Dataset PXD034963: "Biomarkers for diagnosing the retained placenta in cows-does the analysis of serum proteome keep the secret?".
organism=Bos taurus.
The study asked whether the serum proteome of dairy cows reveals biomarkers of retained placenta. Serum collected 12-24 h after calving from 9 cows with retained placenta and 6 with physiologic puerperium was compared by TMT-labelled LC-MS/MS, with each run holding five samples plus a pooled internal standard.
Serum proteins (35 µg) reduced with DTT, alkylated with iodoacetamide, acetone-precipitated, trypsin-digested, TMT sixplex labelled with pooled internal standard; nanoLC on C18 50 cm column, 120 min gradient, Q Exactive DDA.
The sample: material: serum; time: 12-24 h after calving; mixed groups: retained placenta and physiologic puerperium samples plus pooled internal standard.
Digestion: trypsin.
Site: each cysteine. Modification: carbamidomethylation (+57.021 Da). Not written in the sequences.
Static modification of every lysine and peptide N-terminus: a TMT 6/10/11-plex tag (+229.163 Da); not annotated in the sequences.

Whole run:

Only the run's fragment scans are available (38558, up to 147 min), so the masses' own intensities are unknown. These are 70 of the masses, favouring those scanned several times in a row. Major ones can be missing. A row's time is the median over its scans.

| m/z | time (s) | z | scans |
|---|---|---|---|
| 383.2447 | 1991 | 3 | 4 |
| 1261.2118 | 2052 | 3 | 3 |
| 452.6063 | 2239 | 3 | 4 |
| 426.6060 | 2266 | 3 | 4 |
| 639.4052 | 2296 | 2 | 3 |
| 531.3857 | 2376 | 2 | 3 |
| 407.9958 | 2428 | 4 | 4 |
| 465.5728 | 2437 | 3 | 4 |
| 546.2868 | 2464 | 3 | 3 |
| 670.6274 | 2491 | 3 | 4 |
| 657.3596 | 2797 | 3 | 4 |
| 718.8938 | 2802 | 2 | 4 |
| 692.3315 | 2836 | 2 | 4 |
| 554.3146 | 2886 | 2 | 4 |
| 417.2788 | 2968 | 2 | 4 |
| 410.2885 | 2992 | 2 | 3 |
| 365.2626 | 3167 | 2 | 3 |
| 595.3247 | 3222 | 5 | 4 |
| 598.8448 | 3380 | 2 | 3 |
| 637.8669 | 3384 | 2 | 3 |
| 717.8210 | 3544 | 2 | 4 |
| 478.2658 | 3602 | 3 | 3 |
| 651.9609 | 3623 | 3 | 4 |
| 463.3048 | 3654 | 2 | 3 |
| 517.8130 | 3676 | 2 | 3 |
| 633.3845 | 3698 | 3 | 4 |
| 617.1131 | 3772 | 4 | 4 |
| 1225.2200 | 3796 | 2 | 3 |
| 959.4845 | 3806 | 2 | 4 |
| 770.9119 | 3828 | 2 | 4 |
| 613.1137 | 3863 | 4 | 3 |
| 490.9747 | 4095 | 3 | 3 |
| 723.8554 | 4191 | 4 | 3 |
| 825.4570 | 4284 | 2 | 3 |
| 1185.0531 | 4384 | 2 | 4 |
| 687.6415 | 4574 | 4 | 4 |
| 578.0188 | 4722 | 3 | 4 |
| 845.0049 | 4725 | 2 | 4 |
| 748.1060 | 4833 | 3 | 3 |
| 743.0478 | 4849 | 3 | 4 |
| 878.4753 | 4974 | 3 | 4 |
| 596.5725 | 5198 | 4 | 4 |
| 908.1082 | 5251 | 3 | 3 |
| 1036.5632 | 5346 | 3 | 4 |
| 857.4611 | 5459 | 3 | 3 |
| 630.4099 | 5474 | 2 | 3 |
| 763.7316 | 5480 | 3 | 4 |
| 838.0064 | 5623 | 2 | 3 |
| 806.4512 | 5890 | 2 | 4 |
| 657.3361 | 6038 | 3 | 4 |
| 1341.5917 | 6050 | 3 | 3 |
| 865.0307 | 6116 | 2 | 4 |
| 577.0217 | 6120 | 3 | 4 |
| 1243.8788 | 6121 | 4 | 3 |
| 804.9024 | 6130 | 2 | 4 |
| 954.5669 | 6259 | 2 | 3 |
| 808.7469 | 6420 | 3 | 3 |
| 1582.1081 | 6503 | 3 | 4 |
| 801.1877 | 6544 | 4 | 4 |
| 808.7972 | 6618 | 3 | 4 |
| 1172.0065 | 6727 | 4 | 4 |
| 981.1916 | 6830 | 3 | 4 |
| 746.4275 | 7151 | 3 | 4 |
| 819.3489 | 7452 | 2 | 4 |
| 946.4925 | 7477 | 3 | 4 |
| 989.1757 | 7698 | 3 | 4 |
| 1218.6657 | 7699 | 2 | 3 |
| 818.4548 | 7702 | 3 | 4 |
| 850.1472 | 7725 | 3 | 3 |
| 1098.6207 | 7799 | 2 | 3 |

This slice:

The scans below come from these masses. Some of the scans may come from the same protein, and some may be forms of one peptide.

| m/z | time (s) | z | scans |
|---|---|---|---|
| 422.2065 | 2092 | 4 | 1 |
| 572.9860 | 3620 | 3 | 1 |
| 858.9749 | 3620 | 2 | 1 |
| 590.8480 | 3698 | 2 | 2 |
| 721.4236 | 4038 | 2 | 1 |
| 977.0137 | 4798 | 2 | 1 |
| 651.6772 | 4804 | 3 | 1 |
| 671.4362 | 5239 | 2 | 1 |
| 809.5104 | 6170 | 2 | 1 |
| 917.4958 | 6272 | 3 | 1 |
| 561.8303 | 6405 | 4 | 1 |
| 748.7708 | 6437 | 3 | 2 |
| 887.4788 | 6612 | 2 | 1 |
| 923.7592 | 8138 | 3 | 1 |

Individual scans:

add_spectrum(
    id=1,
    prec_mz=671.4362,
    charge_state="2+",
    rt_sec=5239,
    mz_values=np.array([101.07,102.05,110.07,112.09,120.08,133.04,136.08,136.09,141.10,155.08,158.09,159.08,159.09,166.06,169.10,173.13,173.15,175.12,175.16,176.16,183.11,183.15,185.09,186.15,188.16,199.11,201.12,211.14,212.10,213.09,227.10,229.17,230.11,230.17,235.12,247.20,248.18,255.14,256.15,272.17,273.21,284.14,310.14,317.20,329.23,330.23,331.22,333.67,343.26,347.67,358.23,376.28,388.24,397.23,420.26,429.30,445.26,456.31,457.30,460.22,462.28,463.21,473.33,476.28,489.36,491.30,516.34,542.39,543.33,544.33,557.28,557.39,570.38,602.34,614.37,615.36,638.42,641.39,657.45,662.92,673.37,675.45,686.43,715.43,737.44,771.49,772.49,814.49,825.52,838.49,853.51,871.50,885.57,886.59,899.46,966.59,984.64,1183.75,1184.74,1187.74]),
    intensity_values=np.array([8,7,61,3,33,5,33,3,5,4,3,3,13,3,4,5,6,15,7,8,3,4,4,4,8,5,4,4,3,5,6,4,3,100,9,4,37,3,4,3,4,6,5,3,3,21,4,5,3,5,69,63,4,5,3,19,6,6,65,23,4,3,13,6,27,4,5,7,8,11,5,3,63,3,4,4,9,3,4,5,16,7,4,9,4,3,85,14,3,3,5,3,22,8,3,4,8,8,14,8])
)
Annotation: y1 +K at 376.28, y2 +L at 489.36, y4 +PW at 772.49, y5 +L at 885.57, y6 +V at 984.64, b1 +Q at 358.23, b2 +V at 457.30, b3 +L at 570.38, b5 +PW at 853.51, b6 +L at 966.59, a1 at 330.23, a2 at 429.30, a3 at 542.39, a5 at 825.52, p-NH3^2 at 662.92, LP-CO internal at 183.15, LP internal at 211.14, PW-CO internal at 256.15, PW internal at 284.14, LPW internal at 397.23, imm. Q at 101.07, imm. W at 159.09, whole tag at 230.17
Call: QVLPWLK, 98%
From: Complement factor B (CFB, P81187)

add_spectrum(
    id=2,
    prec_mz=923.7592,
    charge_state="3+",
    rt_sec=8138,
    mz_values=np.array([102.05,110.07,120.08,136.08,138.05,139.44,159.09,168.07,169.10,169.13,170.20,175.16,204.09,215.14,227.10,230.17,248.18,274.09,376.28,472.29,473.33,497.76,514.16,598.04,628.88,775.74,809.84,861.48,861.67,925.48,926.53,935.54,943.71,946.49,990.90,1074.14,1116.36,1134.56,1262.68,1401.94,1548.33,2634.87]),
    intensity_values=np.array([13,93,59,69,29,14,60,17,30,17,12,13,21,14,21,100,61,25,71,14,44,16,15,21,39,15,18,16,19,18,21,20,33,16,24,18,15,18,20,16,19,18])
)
Annotation: -
Call: no reliable match

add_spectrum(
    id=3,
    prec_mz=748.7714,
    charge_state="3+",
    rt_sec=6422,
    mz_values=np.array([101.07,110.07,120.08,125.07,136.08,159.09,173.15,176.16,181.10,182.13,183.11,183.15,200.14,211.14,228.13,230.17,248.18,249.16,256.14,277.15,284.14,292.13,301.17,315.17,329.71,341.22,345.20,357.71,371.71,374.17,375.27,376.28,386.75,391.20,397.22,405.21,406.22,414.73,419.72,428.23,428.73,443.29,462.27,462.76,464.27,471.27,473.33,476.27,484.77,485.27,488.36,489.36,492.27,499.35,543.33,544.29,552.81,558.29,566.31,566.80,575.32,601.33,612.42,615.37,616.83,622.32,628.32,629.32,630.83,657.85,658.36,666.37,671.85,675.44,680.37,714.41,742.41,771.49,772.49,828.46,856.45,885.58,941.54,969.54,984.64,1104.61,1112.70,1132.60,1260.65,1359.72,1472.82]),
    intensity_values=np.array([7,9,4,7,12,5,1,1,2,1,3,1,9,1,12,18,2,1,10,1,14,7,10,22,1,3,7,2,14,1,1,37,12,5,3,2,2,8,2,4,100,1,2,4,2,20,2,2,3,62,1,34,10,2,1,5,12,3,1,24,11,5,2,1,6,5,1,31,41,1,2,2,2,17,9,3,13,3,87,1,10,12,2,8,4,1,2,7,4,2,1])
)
Compared with scan 1, this peptide measures about 902.43 Da heavier. The peaks in common include that scan's y1, y2, y4, y5 and y6. Shifted by that mass: that scan's b1 to 1260.65 (b8 here), b2 to 1359.72 (b9 here), b3 to 1472.82 (b10 here).
Annotation: y1 +K at 376.28, y2 +L at 489.36, y3 +W at 675.44, y4 +P at 772.49, y4^2 at 386.75, y5 +L at 885.58, y5^2 at 443.29, y6 +V at 984.64, y7 +Q at 1112.70, b1 +D at 345.20, b2 +F at 492.27, b3 +H at 629.32, b3^2 at 315.17, b4 +I at 742.41, b4^2 at 371.71, b5 +N at 856.45, b5^2 at 428.73, b6 +L at 969.54, b6^2 at 485.27, b7 +Y at 1132.60, b7^2 at 566.80, b8 +Q at 1260.65, b8^2 at 630.83, b9 +V at 1359.72, b9^2 at 680.37, b10 +L at 1472.82, y3-NH3^2 at 329.71, b5-H2O^2 at 419.72, b6-H2O^2 at 476.27, b7-NH3^2 at 558.29, b8-NH3^2 at 622.32, b9-NH3^2 at 671.85, a2 at 464.27, a3 at 601.33, a4 at 714.41, a5 at 828.46, a6 at 941.54, a7 at 1104.61, LP-CO internal at 183.15, IN-CO internal at 200.14, LP internal at 211.14, IN internal at 228.13, LY-CO internal at 249.16, PW-CO internal at 256.14, LY internal at 277.15, PW internal at 284.14, YQ internal at 292.13, INL internal at 341.22, NLY internal at 391.20, LPW internal at 397.22, LYQ internal at 405.21, imm. Q at 101.07, imm. H at 110.07, imm. F at 120.08, imm. Y at 136.08, imm. W at 159.09, whole tag at 230.17
Call: DFHINLYQVLPWLK, 99%
From: Complement factor B (CFB, P81187)

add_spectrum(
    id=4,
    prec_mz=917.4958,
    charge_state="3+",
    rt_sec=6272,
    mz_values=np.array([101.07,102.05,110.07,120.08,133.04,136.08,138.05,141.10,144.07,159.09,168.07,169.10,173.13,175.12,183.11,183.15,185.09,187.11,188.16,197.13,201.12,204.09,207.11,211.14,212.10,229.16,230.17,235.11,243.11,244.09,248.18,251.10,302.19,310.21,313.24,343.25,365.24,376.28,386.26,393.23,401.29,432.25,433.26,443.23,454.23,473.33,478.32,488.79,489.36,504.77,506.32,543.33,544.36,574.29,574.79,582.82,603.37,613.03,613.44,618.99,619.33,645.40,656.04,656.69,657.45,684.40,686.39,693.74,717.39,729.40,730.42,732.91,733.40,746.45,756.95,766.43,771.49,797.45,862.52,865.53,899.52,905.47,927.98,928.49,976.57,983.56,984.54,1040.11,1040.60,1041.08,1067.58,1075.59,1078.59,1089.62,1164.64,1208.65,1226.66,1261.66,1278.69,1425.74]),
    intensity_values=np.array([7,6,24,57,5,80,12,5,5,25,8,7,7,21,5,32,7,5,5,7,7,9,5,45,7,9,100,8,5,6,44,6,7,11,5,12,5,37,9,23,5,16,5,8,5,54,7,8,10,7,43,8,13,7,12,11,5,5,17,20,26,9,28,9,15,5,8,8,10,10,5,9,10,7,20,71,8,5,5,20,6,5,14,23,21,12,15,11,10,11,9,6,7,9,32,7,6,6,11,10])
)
Annotation: y1 +R at 175.12, y3 +LI at 401.29, y5 +LV at 613.44, y7 +HD at 865.53, y7^2 at 433.26, y9 +SD at 1067.58, y10 +P at 1164.64, y10^2 at 582.82, y11 +N at 1278.69, y12 +F at 1425.74, b1 +Y at 393.23, b2 +I at 506.32, b3 +P at 603.37, b4 +Y at 766.43, b6 +PL at 976.57, b8 +YS at 1226.66, y11-NH3 at 1261.66, b8-H2O at 1208.65, a1 at 365.24, a2 at 478.32, imm. H at 110.07, imm. F at 120.08, imm. Y at 136.08, whole tag at 230.17
Call: YIPYPLYSVFNPSDHDLVLIR, 99%
From: Serine protease HGFAC (HGFAC, E1BCW0)

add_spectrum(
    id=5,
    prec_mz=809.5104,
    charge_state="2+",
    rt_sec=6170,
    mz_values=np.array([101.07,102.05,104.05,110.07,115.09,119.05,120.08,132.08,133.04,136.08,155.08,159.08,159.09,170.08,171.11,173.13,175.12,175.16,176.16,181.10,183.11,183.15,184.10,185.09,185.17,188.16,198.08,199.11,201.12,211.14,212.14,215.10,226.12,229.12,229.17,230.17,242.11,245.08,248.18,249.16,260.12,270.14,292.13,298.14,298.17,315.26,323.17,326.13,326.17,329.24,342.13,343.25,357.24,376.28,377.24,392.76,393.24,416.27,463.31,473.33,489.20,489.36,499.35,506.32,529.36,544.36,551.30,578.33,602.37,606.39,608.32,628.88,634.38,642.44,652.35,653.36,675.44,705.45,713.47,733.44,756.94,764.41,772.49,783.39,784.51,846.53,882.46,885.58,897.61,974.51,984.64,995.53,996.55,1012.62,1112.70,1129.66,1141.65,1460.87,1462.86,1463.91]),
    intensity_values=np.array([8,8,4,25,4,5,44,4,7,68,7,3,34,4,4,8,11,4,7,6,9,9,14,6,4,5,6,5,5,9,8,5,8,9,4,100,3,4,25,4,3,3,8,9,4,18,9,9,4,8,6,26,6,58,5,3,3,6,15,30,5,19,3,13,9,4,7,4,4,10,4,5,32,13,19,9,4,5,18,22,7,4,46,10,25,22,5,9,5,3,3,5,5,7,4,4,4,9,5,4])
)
Relative to scan 1, this peptide measures about 276.15 Da heavier. The peaks in common include that scan's y1, y2, y4, y5 and y6. Shifted by that mass: scan 1's b1 to 634.38 (b3 here), b2 to 733.44 (b4 here), b3 to 846.53 (b5 here), b5 to 1129.66 (b7 here).
Annotation: y1 +K at 376.28, y2 +L at 489.36, y3 +W at 675.44, y4 +P at 772.49, y5 +L at 885.58, y6 +V at 984.64, y7 +Q at 1112.70, b1 +L at 343.25, b2 +Y at 506.32, b3 +Q at 634.38, b4 +V at 733.44, b5 +L at 846.53, b7 +PW at 1129.66, a1 at 315.26, a3 at 606.39, a4 at 705.45, imm. Q at 101.07, imm. Y at 136.08, imm. W at 159.09, whole tag at 230.17
Call: LYQVLPWLK, 99%
From: Complement factor B (CFB, P81187)

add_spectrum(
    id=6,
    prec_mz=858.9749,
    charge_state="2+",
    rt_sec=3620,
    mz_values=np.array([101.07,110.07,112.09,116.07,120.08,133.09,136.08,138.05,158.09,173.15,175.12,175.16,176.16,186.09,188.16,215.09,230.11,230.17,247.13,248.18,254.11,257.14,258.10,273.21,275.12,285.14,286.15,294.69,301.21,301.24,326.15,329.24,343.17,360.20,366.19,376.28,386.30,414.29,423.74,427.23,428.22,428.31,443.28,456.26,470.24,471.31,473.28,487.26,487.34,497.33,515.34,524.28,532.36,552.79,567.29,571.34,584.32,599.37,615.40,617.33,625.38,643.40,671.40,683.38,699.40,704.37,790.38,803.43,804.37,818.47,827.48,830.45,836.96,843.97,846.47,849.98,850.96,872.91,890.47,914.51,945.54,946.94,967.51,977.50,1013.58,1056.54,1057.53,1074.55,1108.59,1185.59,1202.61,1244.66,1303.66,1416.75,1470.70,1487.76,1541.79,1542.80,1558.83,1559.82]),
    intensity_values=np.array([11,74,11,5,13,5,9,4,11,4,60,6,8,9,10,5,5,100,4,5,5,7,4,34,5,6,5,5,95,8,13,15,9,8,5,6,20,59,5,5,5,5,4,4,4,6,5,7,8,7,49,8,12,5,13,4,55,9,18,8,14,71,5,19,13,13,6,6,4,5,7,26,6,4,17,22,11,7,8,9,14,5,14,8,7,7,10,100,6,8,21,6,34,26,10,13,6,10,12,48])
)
Annotation: y1 +R at 175.12, y3 +GQ at 360.20, y4 +L at 473.28, y6 +GS at 617.33, y7 +S at 704.37, y8 +V at 803.43, y9 +S at 890.47, y10 +S at 977.50, y11 +P at 1074.55, y12 +Q at 1202.61, y13 +T at 1303.66, y14 +L at 1416.75, b1 +A at 301.21, b2 +L at 414.29, b3 +T at 515.34, b4 +Q at 643.40, b6 +PS at 827.48, b7 +S at 914.51, b8 +V at 1013.58, b11 +SGS at 1244.66, y1-NH3 at 158.09, y2-NH3 at 286.15, y3-NH3 at 343.17, y4-NH3 at 456.26, y11-H2O at 1056.54, y11-NH3 at 1057.53, y12-NH3 at 1185.59, b3-H2O at 497.33, b4-H2O at 625.38, a1 at 273.21, a2 at 386.30, a3 at 487.34, a4 at 615.40, p-H2O^2 at 849.98, GQ internal at 186.09, TQ internal at 230.11, imm. Q at 101.07, imm. R-NH3 at 112.09, whole tag at 230.17
Call: ALTQPSSVSGSLGQR, 99%
From: Ig lamda chain variable region (A0A6B9SF49)

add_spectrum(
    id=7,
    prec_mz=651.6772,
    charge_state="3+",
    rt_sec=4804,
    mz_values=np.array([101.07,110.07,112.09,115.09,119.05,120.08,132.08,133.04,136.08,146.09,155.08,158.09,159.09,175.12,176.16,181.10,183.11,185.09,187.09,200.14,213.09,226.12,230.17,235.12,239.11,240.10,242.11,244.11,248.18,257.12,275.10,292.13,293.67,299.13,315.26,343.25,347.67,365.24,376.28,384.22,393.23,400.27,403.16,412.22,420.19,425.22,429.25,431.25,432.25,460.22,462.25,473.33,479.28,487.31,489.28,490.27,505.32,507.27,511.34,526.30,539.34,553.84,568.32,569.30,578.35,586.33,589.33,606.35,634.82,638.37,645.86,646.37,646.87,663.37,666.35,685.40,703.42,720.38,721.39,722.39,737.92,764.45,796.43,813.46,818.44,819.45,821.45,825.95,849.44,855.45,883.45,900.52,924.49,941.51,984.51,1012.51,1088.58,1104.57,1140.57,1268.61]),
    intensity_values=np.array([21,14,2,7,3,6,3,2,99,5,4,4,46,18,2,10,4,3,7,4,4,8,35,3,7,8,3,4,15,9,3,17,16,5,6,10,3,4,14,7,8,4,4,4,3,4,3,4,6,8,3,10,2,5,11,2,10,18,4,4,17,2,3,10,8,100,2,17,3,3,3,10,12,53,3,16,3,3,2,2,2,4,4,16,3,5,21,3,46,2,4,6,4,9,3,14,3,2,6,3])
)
Annotation: y1 +R at 175.12, y4 +SGL at 432.25, y5 +G at 489.28, y6 +P at 586.33, y6^2 at 293.67, y7 +V at 685.40, y8 +Q at 813.46, y9 +Q at 941.51, y10 +Y at 1104.57, b1 +Y at 393.23, b2 +N at 507.27, b3 +V at 606.35, b4 +G at 663.37, b5 +W at 849.44, b6 +Y at 1012.51, b7 +Q at 1140.57, y1-NH3 at 158.09, y6-H2O at 568.32, y6-NH3 at 569.30, y8-NH3 at 796.43, y9-NH3 at 924.49, y9-H2O^2 at 462.25, a1 at 365.24, a2 at 479.28, a3 at 578.35, a5 at 821.45, a6 at 984.51, PG internal at 155.08, PGS internal at 242.11, GW internal at 244.11, QQ internal at 257.12, YQ internal at 292.13, PGSG internal at 299.13, PGSGL internal at 412.22, YQQ internal at 420.19, imm. Q at 101.07, imm. R-NH3 at 112.09, imm. Y at 136.08, imm. W at 159.09, whole tag at 230.17
Call: YNVGWYQQVPGSGLR, 99%
From: Ig-like domain-containing protein (A0AAA9TUD4)

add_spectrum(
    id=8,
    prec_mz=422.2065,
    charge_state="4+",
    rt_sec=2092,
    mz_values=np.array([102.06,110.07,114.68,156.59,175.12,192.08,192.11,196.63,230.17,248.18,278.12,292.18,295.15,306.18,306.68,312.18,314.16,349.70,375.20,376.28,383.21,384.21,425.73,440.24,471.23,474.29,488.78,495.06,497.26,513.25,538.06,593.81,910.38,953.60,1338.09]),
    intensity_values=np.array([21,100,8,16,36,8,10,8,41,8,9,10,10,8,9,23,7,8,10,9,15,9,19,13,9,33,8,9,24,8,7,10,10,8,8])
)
Annotation: y1 +R at 175.12, y2 +H at 312.18, y2^2 at 156.59, y3 +A at 383.21, y3^2 at 192.11, y4 +G at 440.24, y5 +G at 497.26, b2 +ML at 474.29, b3^2 +H at 306.18, b4^2 +S at 349.70, y2-NH3 at 295.15, b6-H2O^2 at 471.23, imm. E at 102.06, imm. H at 110.07, whole tag at 230.17
Call: MLHSCTTEGGAHR, 99%
From: Serine protease HGFAC (HGFAC, E1BCW0)

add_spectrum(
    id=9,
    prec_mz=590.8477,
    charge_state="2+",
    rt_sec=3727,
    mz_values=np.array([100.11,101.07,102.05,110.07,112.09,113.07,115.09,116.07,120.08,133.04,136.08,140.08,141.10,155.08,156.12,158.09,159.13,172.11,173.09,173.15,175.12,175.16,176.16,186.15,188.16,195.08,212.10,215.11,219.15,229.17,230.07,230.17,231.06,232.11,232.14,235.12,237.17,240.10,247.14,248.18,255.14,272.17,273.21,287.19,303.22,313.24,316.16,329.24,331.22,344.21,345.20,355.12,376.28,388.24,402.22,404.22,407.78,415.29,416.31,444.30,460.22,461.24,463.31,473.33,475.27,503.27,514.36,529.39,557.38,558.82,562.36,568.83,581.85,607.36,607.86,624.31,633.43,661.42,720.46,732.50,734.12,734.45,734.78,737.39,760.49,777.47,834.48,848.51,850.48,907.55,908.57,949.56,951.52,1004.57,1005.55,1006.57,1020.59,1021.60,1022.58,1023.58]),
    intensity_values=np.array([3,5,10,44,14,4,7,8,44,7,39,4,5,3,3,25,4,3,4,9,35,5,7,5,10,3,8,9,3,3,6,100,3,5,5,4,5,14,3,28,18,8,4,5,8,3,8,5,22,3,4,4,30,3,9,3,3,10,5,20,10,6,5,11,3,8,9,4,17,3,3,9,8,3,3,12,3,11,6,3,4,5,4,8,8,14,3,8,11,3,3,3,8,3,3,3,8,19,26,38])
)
Annotation: y1 +R at 175.12, y4 +GAT at 404.22, y5 +G at 461.24, y6 +Y at 624.31, y7 +I at 737.39, y8 +L at 850.48, b1 +T at 331.22, b2 +L at 444.30, b3 +I at 557.38, b4 +Y at 720.46, b5 +G at 777.47, b6 +G at 834.48, b8 +AT at 1006.57, y1-NH3 at 158.09, a1 at 303.22, a2 at 416.31, a3 at 529.39, p-H2O^2 at 581.85, imm. R-NH3 at 112.09, imm. Y at 136.08, whole tag at 230.17
Call: TLIYGGATR, 75%

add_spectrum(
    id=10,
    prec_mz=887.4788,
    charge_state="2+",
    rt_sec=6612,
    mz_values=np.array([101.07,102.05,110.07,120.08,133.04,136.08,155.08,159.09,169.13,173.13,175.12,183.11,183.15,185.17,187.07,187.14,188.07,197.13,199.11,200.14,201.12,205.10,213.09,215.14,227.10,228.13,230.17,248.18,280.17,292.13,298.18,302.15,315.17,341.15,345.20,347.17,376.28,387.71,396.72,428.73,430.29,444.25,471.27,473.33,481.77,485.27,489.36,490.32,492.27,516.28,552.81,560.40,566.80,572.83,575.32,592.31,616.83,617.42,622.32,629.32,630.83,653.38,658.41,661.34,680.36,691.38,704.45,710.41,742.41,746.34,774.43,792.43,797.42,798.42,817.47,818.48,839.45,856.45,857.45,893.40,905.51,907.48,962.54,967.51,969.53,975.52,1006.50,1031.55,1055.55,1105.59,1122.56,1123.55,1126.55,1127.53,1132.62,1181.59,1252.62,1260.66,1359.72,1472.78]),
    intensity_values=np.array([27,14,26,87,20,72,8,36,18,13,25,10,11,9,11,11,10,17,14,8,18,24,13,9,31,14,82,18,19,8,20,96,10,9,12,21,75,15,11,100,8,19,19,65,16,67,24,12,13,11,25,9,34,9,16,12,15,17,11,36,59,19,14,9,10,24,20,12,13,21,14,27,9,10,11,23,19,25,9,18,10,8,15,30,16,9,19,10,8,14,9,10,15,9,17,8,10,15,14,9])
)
Relative to scan 3, this peptide measures about 470.35 Da lighter. Recurring here: scan 3's b6, b6^2, b7, b7^2, b8, b8^2, b9 and b9^2. Shifted by that mass: that scan's y4 to 302.15 (y2 here).
Annotation: y1 +W at 205.10, y2 +P at 302.15, b1 +D at 345.20, b2 +F at 492.27, b3 +H at 629.32, b4 +I at 742.41, b5 +N at 856.45, b6 +L at 969.53, b6^2 at 485.27, b7 +Y at 1132.62, b7^2 at 566.80, b8 +Q at 1260.66, b8^2 at 630.83, b9 +V at 1359.72, b9^2 at 680.36, b8-NH3^2 at 622.32, imm. Q at 101.07, imm. H at 110.07, imm. F at 120.08, imm. Y at 136.08, imm. W at 159.09, whole tag at 230.17
Call: DFHINLYQVLPW, 99%
From: Complement factor B (CFB, P81187)

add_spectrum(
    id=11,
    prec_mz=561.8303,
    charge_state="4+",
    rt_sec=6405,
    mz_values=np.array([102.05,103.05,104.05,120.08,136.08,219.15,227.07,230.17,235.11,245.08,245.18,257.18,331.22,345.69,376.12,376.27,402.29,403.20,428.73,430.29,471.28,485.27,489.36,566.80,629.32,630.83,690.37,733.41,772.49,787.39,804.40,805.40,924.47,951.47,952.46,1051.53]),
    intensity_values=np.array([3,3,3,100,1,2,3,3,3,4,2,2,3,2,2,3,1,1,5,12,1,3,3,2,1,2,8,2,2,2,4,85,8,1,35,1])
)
The same neutral mass as scan 3, at another charge and at about the same time. Shared peaks include that scan's b3, b5^2, b6^2, b7^2, b8^2, y1, y2 and y4.
Annotation: y1 +K at 376.27, y2 +L at 489.36, y2^2 at 245.18, y4 +PW at 772.49, b3 +DFH at 629.32, b5^2 +IN at 428.73, b6^2 +L at 485.27, b7^2 +Y at 566.80, b8^2 +Q at 630.83, imm. F at 120.08, imm. Y at 136.08, whole tag at 230.17
Call: DFHINLYQVLPWLK, 99%
From: Complement factor B (CFB, P81187)

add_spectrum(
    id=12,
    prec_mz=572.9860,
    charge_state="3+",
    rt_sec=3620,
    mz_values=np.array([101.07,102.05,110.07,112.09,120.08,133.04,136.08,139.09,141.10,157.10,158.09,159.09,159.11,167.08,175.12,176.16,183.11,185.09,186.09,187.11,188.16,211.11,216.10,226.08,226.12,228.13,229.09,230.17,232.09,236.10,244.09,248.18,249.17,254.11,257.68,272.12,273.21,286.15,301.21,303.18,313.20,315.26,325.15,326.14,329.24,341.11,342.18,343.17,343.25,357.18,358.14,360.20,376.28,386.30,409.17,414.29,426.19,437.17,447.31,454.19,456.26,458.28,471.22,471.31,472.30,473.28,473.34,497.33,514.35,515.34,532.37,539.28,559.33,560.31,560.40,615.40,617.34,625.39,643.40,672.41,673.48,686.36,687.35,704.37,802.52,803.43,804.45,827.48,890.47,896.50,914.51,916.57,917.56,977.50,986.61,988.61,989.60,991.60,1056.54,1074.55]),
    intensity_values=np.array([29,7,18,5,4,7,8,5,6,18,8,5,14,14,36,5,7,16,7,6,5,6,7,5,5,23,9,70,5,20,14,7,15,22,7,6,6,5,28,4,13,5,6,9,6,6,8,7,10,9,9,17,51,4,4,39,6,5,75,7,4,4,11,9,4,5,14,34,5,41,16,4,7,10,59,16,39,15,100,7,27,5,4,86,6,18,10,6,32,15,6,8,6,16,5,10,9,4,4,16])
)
Same neutral mass as scan 6, in a different charge state and at about the same time. Shared peaks include scan 6's y1, y3, y4, y6, y7, y9, y10 and y11.
Annotation: y1 +R at 175.12, y2 +Q at 303.18, y3 +G at 360.20, y4 +L at 473.28, y5 +S at 560.31, y6 +G at 617.34, y7 +S at 704.37, y9 +SV at 890.47, y10 +S at 977.50, y11 +P at 1074.55, b1 +A at 301.21, b2 +L at 414.29, b3 +T at 515.34, b4 +Q at 643.40, b6 +PS at 827.48, b7 +S at 914.51, y1-NH3 at 158.09, y2-NH3 at 286.15, y4-NH3 at 456.26, y7-H2O at 686.36, y7-NH3 at 687.35, y11-H2O at 1056.54, b3-H2O at 497.33, b4-H2O at 625.39, b7-H2O at 896.50, a1 at 273.21, a4 at 615.40, PS-CO internal at 157.10, SV-CO internal at 159.11, PS-H2O internal at 167.08, PS internal at 185.09, GQ internal at 186.09, SV internal at 187.11, QP internal at 226.12, SGS internal at 232.09, PSS-H2O internal at 254.11, PSS internal at 272.12, imm. Q at 101.07, imm. R-NH3 at 112.09, whole tag at 230.17
Call: ALTQPSSVSGSLGQR, 99%
From: Ig lamda chain variable region (A0A6B9SF49)

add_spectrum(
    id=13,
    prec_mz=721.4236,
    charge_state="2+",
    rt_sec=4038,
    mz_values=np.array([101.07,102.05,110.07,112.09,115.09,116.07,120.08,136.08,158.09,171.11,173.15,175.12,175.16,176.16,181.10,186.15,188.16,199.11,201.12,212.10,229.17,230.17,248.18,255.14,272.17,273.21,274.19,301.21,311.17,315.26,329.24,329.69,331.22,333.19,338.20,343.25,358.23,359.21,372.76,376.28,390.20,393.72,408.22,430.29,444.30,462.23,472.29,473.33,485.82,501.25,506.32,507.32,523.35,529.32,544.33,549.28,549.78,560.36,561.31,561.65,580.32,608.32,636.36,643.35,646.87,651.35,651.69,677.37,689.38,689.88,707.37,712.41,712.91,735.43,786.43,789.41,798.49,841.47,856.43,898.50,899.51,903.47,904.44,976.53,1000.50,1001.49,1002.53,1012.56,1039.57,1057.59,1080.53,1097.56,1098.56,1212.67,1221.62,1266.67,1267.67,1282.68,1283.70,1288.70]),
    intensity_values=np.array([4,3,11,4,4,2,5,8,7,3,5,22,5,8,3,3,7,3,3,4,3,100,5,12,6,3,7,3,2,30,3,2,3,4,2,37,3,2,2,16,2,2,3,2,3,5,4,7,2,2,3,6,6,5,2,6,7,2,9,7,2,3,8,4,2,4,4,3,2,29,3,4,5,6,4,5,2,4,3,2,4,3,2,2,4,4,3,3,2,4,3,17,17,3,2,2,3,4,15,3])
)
Annotation: y1 +R at 175.12, y2 +P at 272.17, y4 +SL at 472.29, y8 at 898.50, y9 +N at 1012.56, b1 +L at 343.25, b2 +S at 430.29, b3 +N at 544.33, b5 +NQ at 786.43, b6 +L at 899.51, b8 +AS at 1057.59, y1-NH3 at 158.09, y2-NH3 at 255.14, b8-H2O at 1039.57, a1 at 315.26, p-H2O^2 at 712.41, p-NH3^2 at 712.91, imm. Q at 101.07, imm. R-NH3 at 112.09, whole tag at 230.17
Call: LSNNQLASLPR, 99%
From: Carboxypeptidase N subunit 2 (CPN2, A6QP30)

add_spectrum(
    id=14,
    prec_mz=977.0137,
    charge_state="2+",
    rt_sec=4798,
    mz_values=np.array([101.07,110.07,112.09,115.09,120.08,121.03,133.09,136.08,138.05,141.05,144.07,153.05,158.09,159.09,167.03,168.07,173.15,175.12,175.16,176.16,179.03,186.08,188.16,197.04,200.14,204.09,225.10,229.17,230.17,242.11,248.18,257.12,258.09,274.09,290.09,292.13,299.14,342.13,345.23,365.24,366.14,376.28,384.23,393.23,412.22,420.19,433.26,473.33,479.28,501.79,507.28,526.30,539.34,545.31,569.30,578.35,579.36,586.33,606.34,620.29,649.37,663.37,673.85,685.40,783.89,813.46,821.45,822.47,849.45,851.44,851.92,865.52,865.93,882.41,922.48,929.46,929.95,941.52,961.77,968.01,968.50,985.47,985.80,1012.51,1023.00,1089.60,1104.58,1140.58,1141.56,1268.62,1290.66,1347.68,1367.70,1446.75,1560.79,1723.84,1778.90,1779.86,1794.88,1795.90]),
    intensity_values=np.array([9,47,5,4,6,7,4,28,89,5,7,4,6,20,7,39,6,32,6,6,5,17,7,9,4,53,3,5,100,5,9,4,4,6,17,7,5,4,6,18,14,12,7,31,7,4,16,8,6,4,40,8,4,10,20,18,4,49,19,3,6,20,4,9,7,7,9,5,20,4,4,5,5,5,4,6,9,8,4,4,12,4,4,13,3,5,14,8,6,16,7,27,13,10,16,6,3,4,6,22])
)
The same neutral mass as scan 7, in a different charge state and at about the same time. The peaks in common include scan 7's b6, b7, y1, y6, y7, y8, y9 and y10.
Annotation: y1 +R at 175.12, y3 +GL at 345.23, y6 +PGS at 586.33, y7 +V at 685.40, y8 +Q at 813.46, y9 +Q at 941.52, y10 +Y at 1104.58, y11 +W at 1290.66, y12 +G at 1347.68, y13 +V at 1446.75, y14 +N at 1560.79, b1 +Y at 393.23, b2 +N at 507.28, b3 +V at 606.34, b4 +G at 663.37, b5 +W at 849.45, b6 +Y at 1012.51, b7 +Q at 1140.58, b8 +Q at 1268.62, b9 +V at 1367.70, b14 at 1778.90, y1-NH3 at 158.09, y6-NH3 at 569.30, a1 at 365.24, a2 at 479.28, a3 at 578.35, a5 at 821.45, p-H2O^2 at 968.01, p-NH3^2 at 968.50, PGS internal at 242.11, QQ internal at 257.12, YQ internal at 292.13, PGSG internal at 299.14, PGSGL internal at 412.22, YQQ internal at 420.19, imm. Q at 101.07, imm. R-NH3 at 112.09, imm. Y at 136.08, imm. W at 159.09, whole tag at 230.17
Call: YNVGWYQQVPGSGLR, 99%
From: Ig-like domain-containing protein (A0AAA9TUD4)

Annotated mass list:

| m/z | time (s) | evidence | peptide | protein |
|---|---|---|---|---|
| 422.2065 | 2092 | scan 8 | MLHSCTTEGGAHR | HGFAC |
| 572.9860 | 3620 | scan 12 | ALTQPSSVSGSLGQR | Ig lamda chain variable region (A0A6B9SF49) |
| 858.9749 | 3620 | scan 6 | ALTQPSSVSGSLGQR | Ig lamda chain variable region (A0A6B9SF49) |
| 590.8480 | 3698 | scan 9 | TLIYGGATR (uncertain) | - |
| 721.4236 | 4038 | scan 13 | LSNNQLASLPR | CPN2 |
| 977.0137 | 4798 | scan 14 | YNVGWYQQVPGSGLR | Ig-like domain-containing protein (A0AAA9TUD4) |
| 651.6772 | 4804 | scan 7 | YNVGWYQQVPGSGLR | Ig-like domain-containing protein (A0AAA9TUD4) |
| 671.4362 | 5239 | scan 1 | QVLPWLK | CFB |
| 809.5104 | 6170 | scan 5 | LYQVLPWLK | CFB |
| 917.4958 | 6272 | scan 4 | YIPYPLYSVFNPSDHDLVLIR | HGFAC |
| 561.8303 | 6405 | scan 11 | DFHINLYQVLPWLK | CFB |
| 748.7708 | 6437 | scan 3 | DFHINLYQVLPWLK | CFB |
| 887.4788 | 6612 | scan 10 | DFHINLYQVLPW | CFB |
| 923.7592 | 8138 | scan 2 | no label | - |

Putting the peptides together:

- Scans 1, 3, 5, 10 and 11: 4 peptides of Complement factor B (CFB, P81187). These scans cover residues 737-750 of its 761 residues.
- Scans 4 and 8: 2 peptides of Serine protease HGFAC (HGFAC, E1BCW0). These scans cover residues 181-193 and 561-581 of its 734 residues.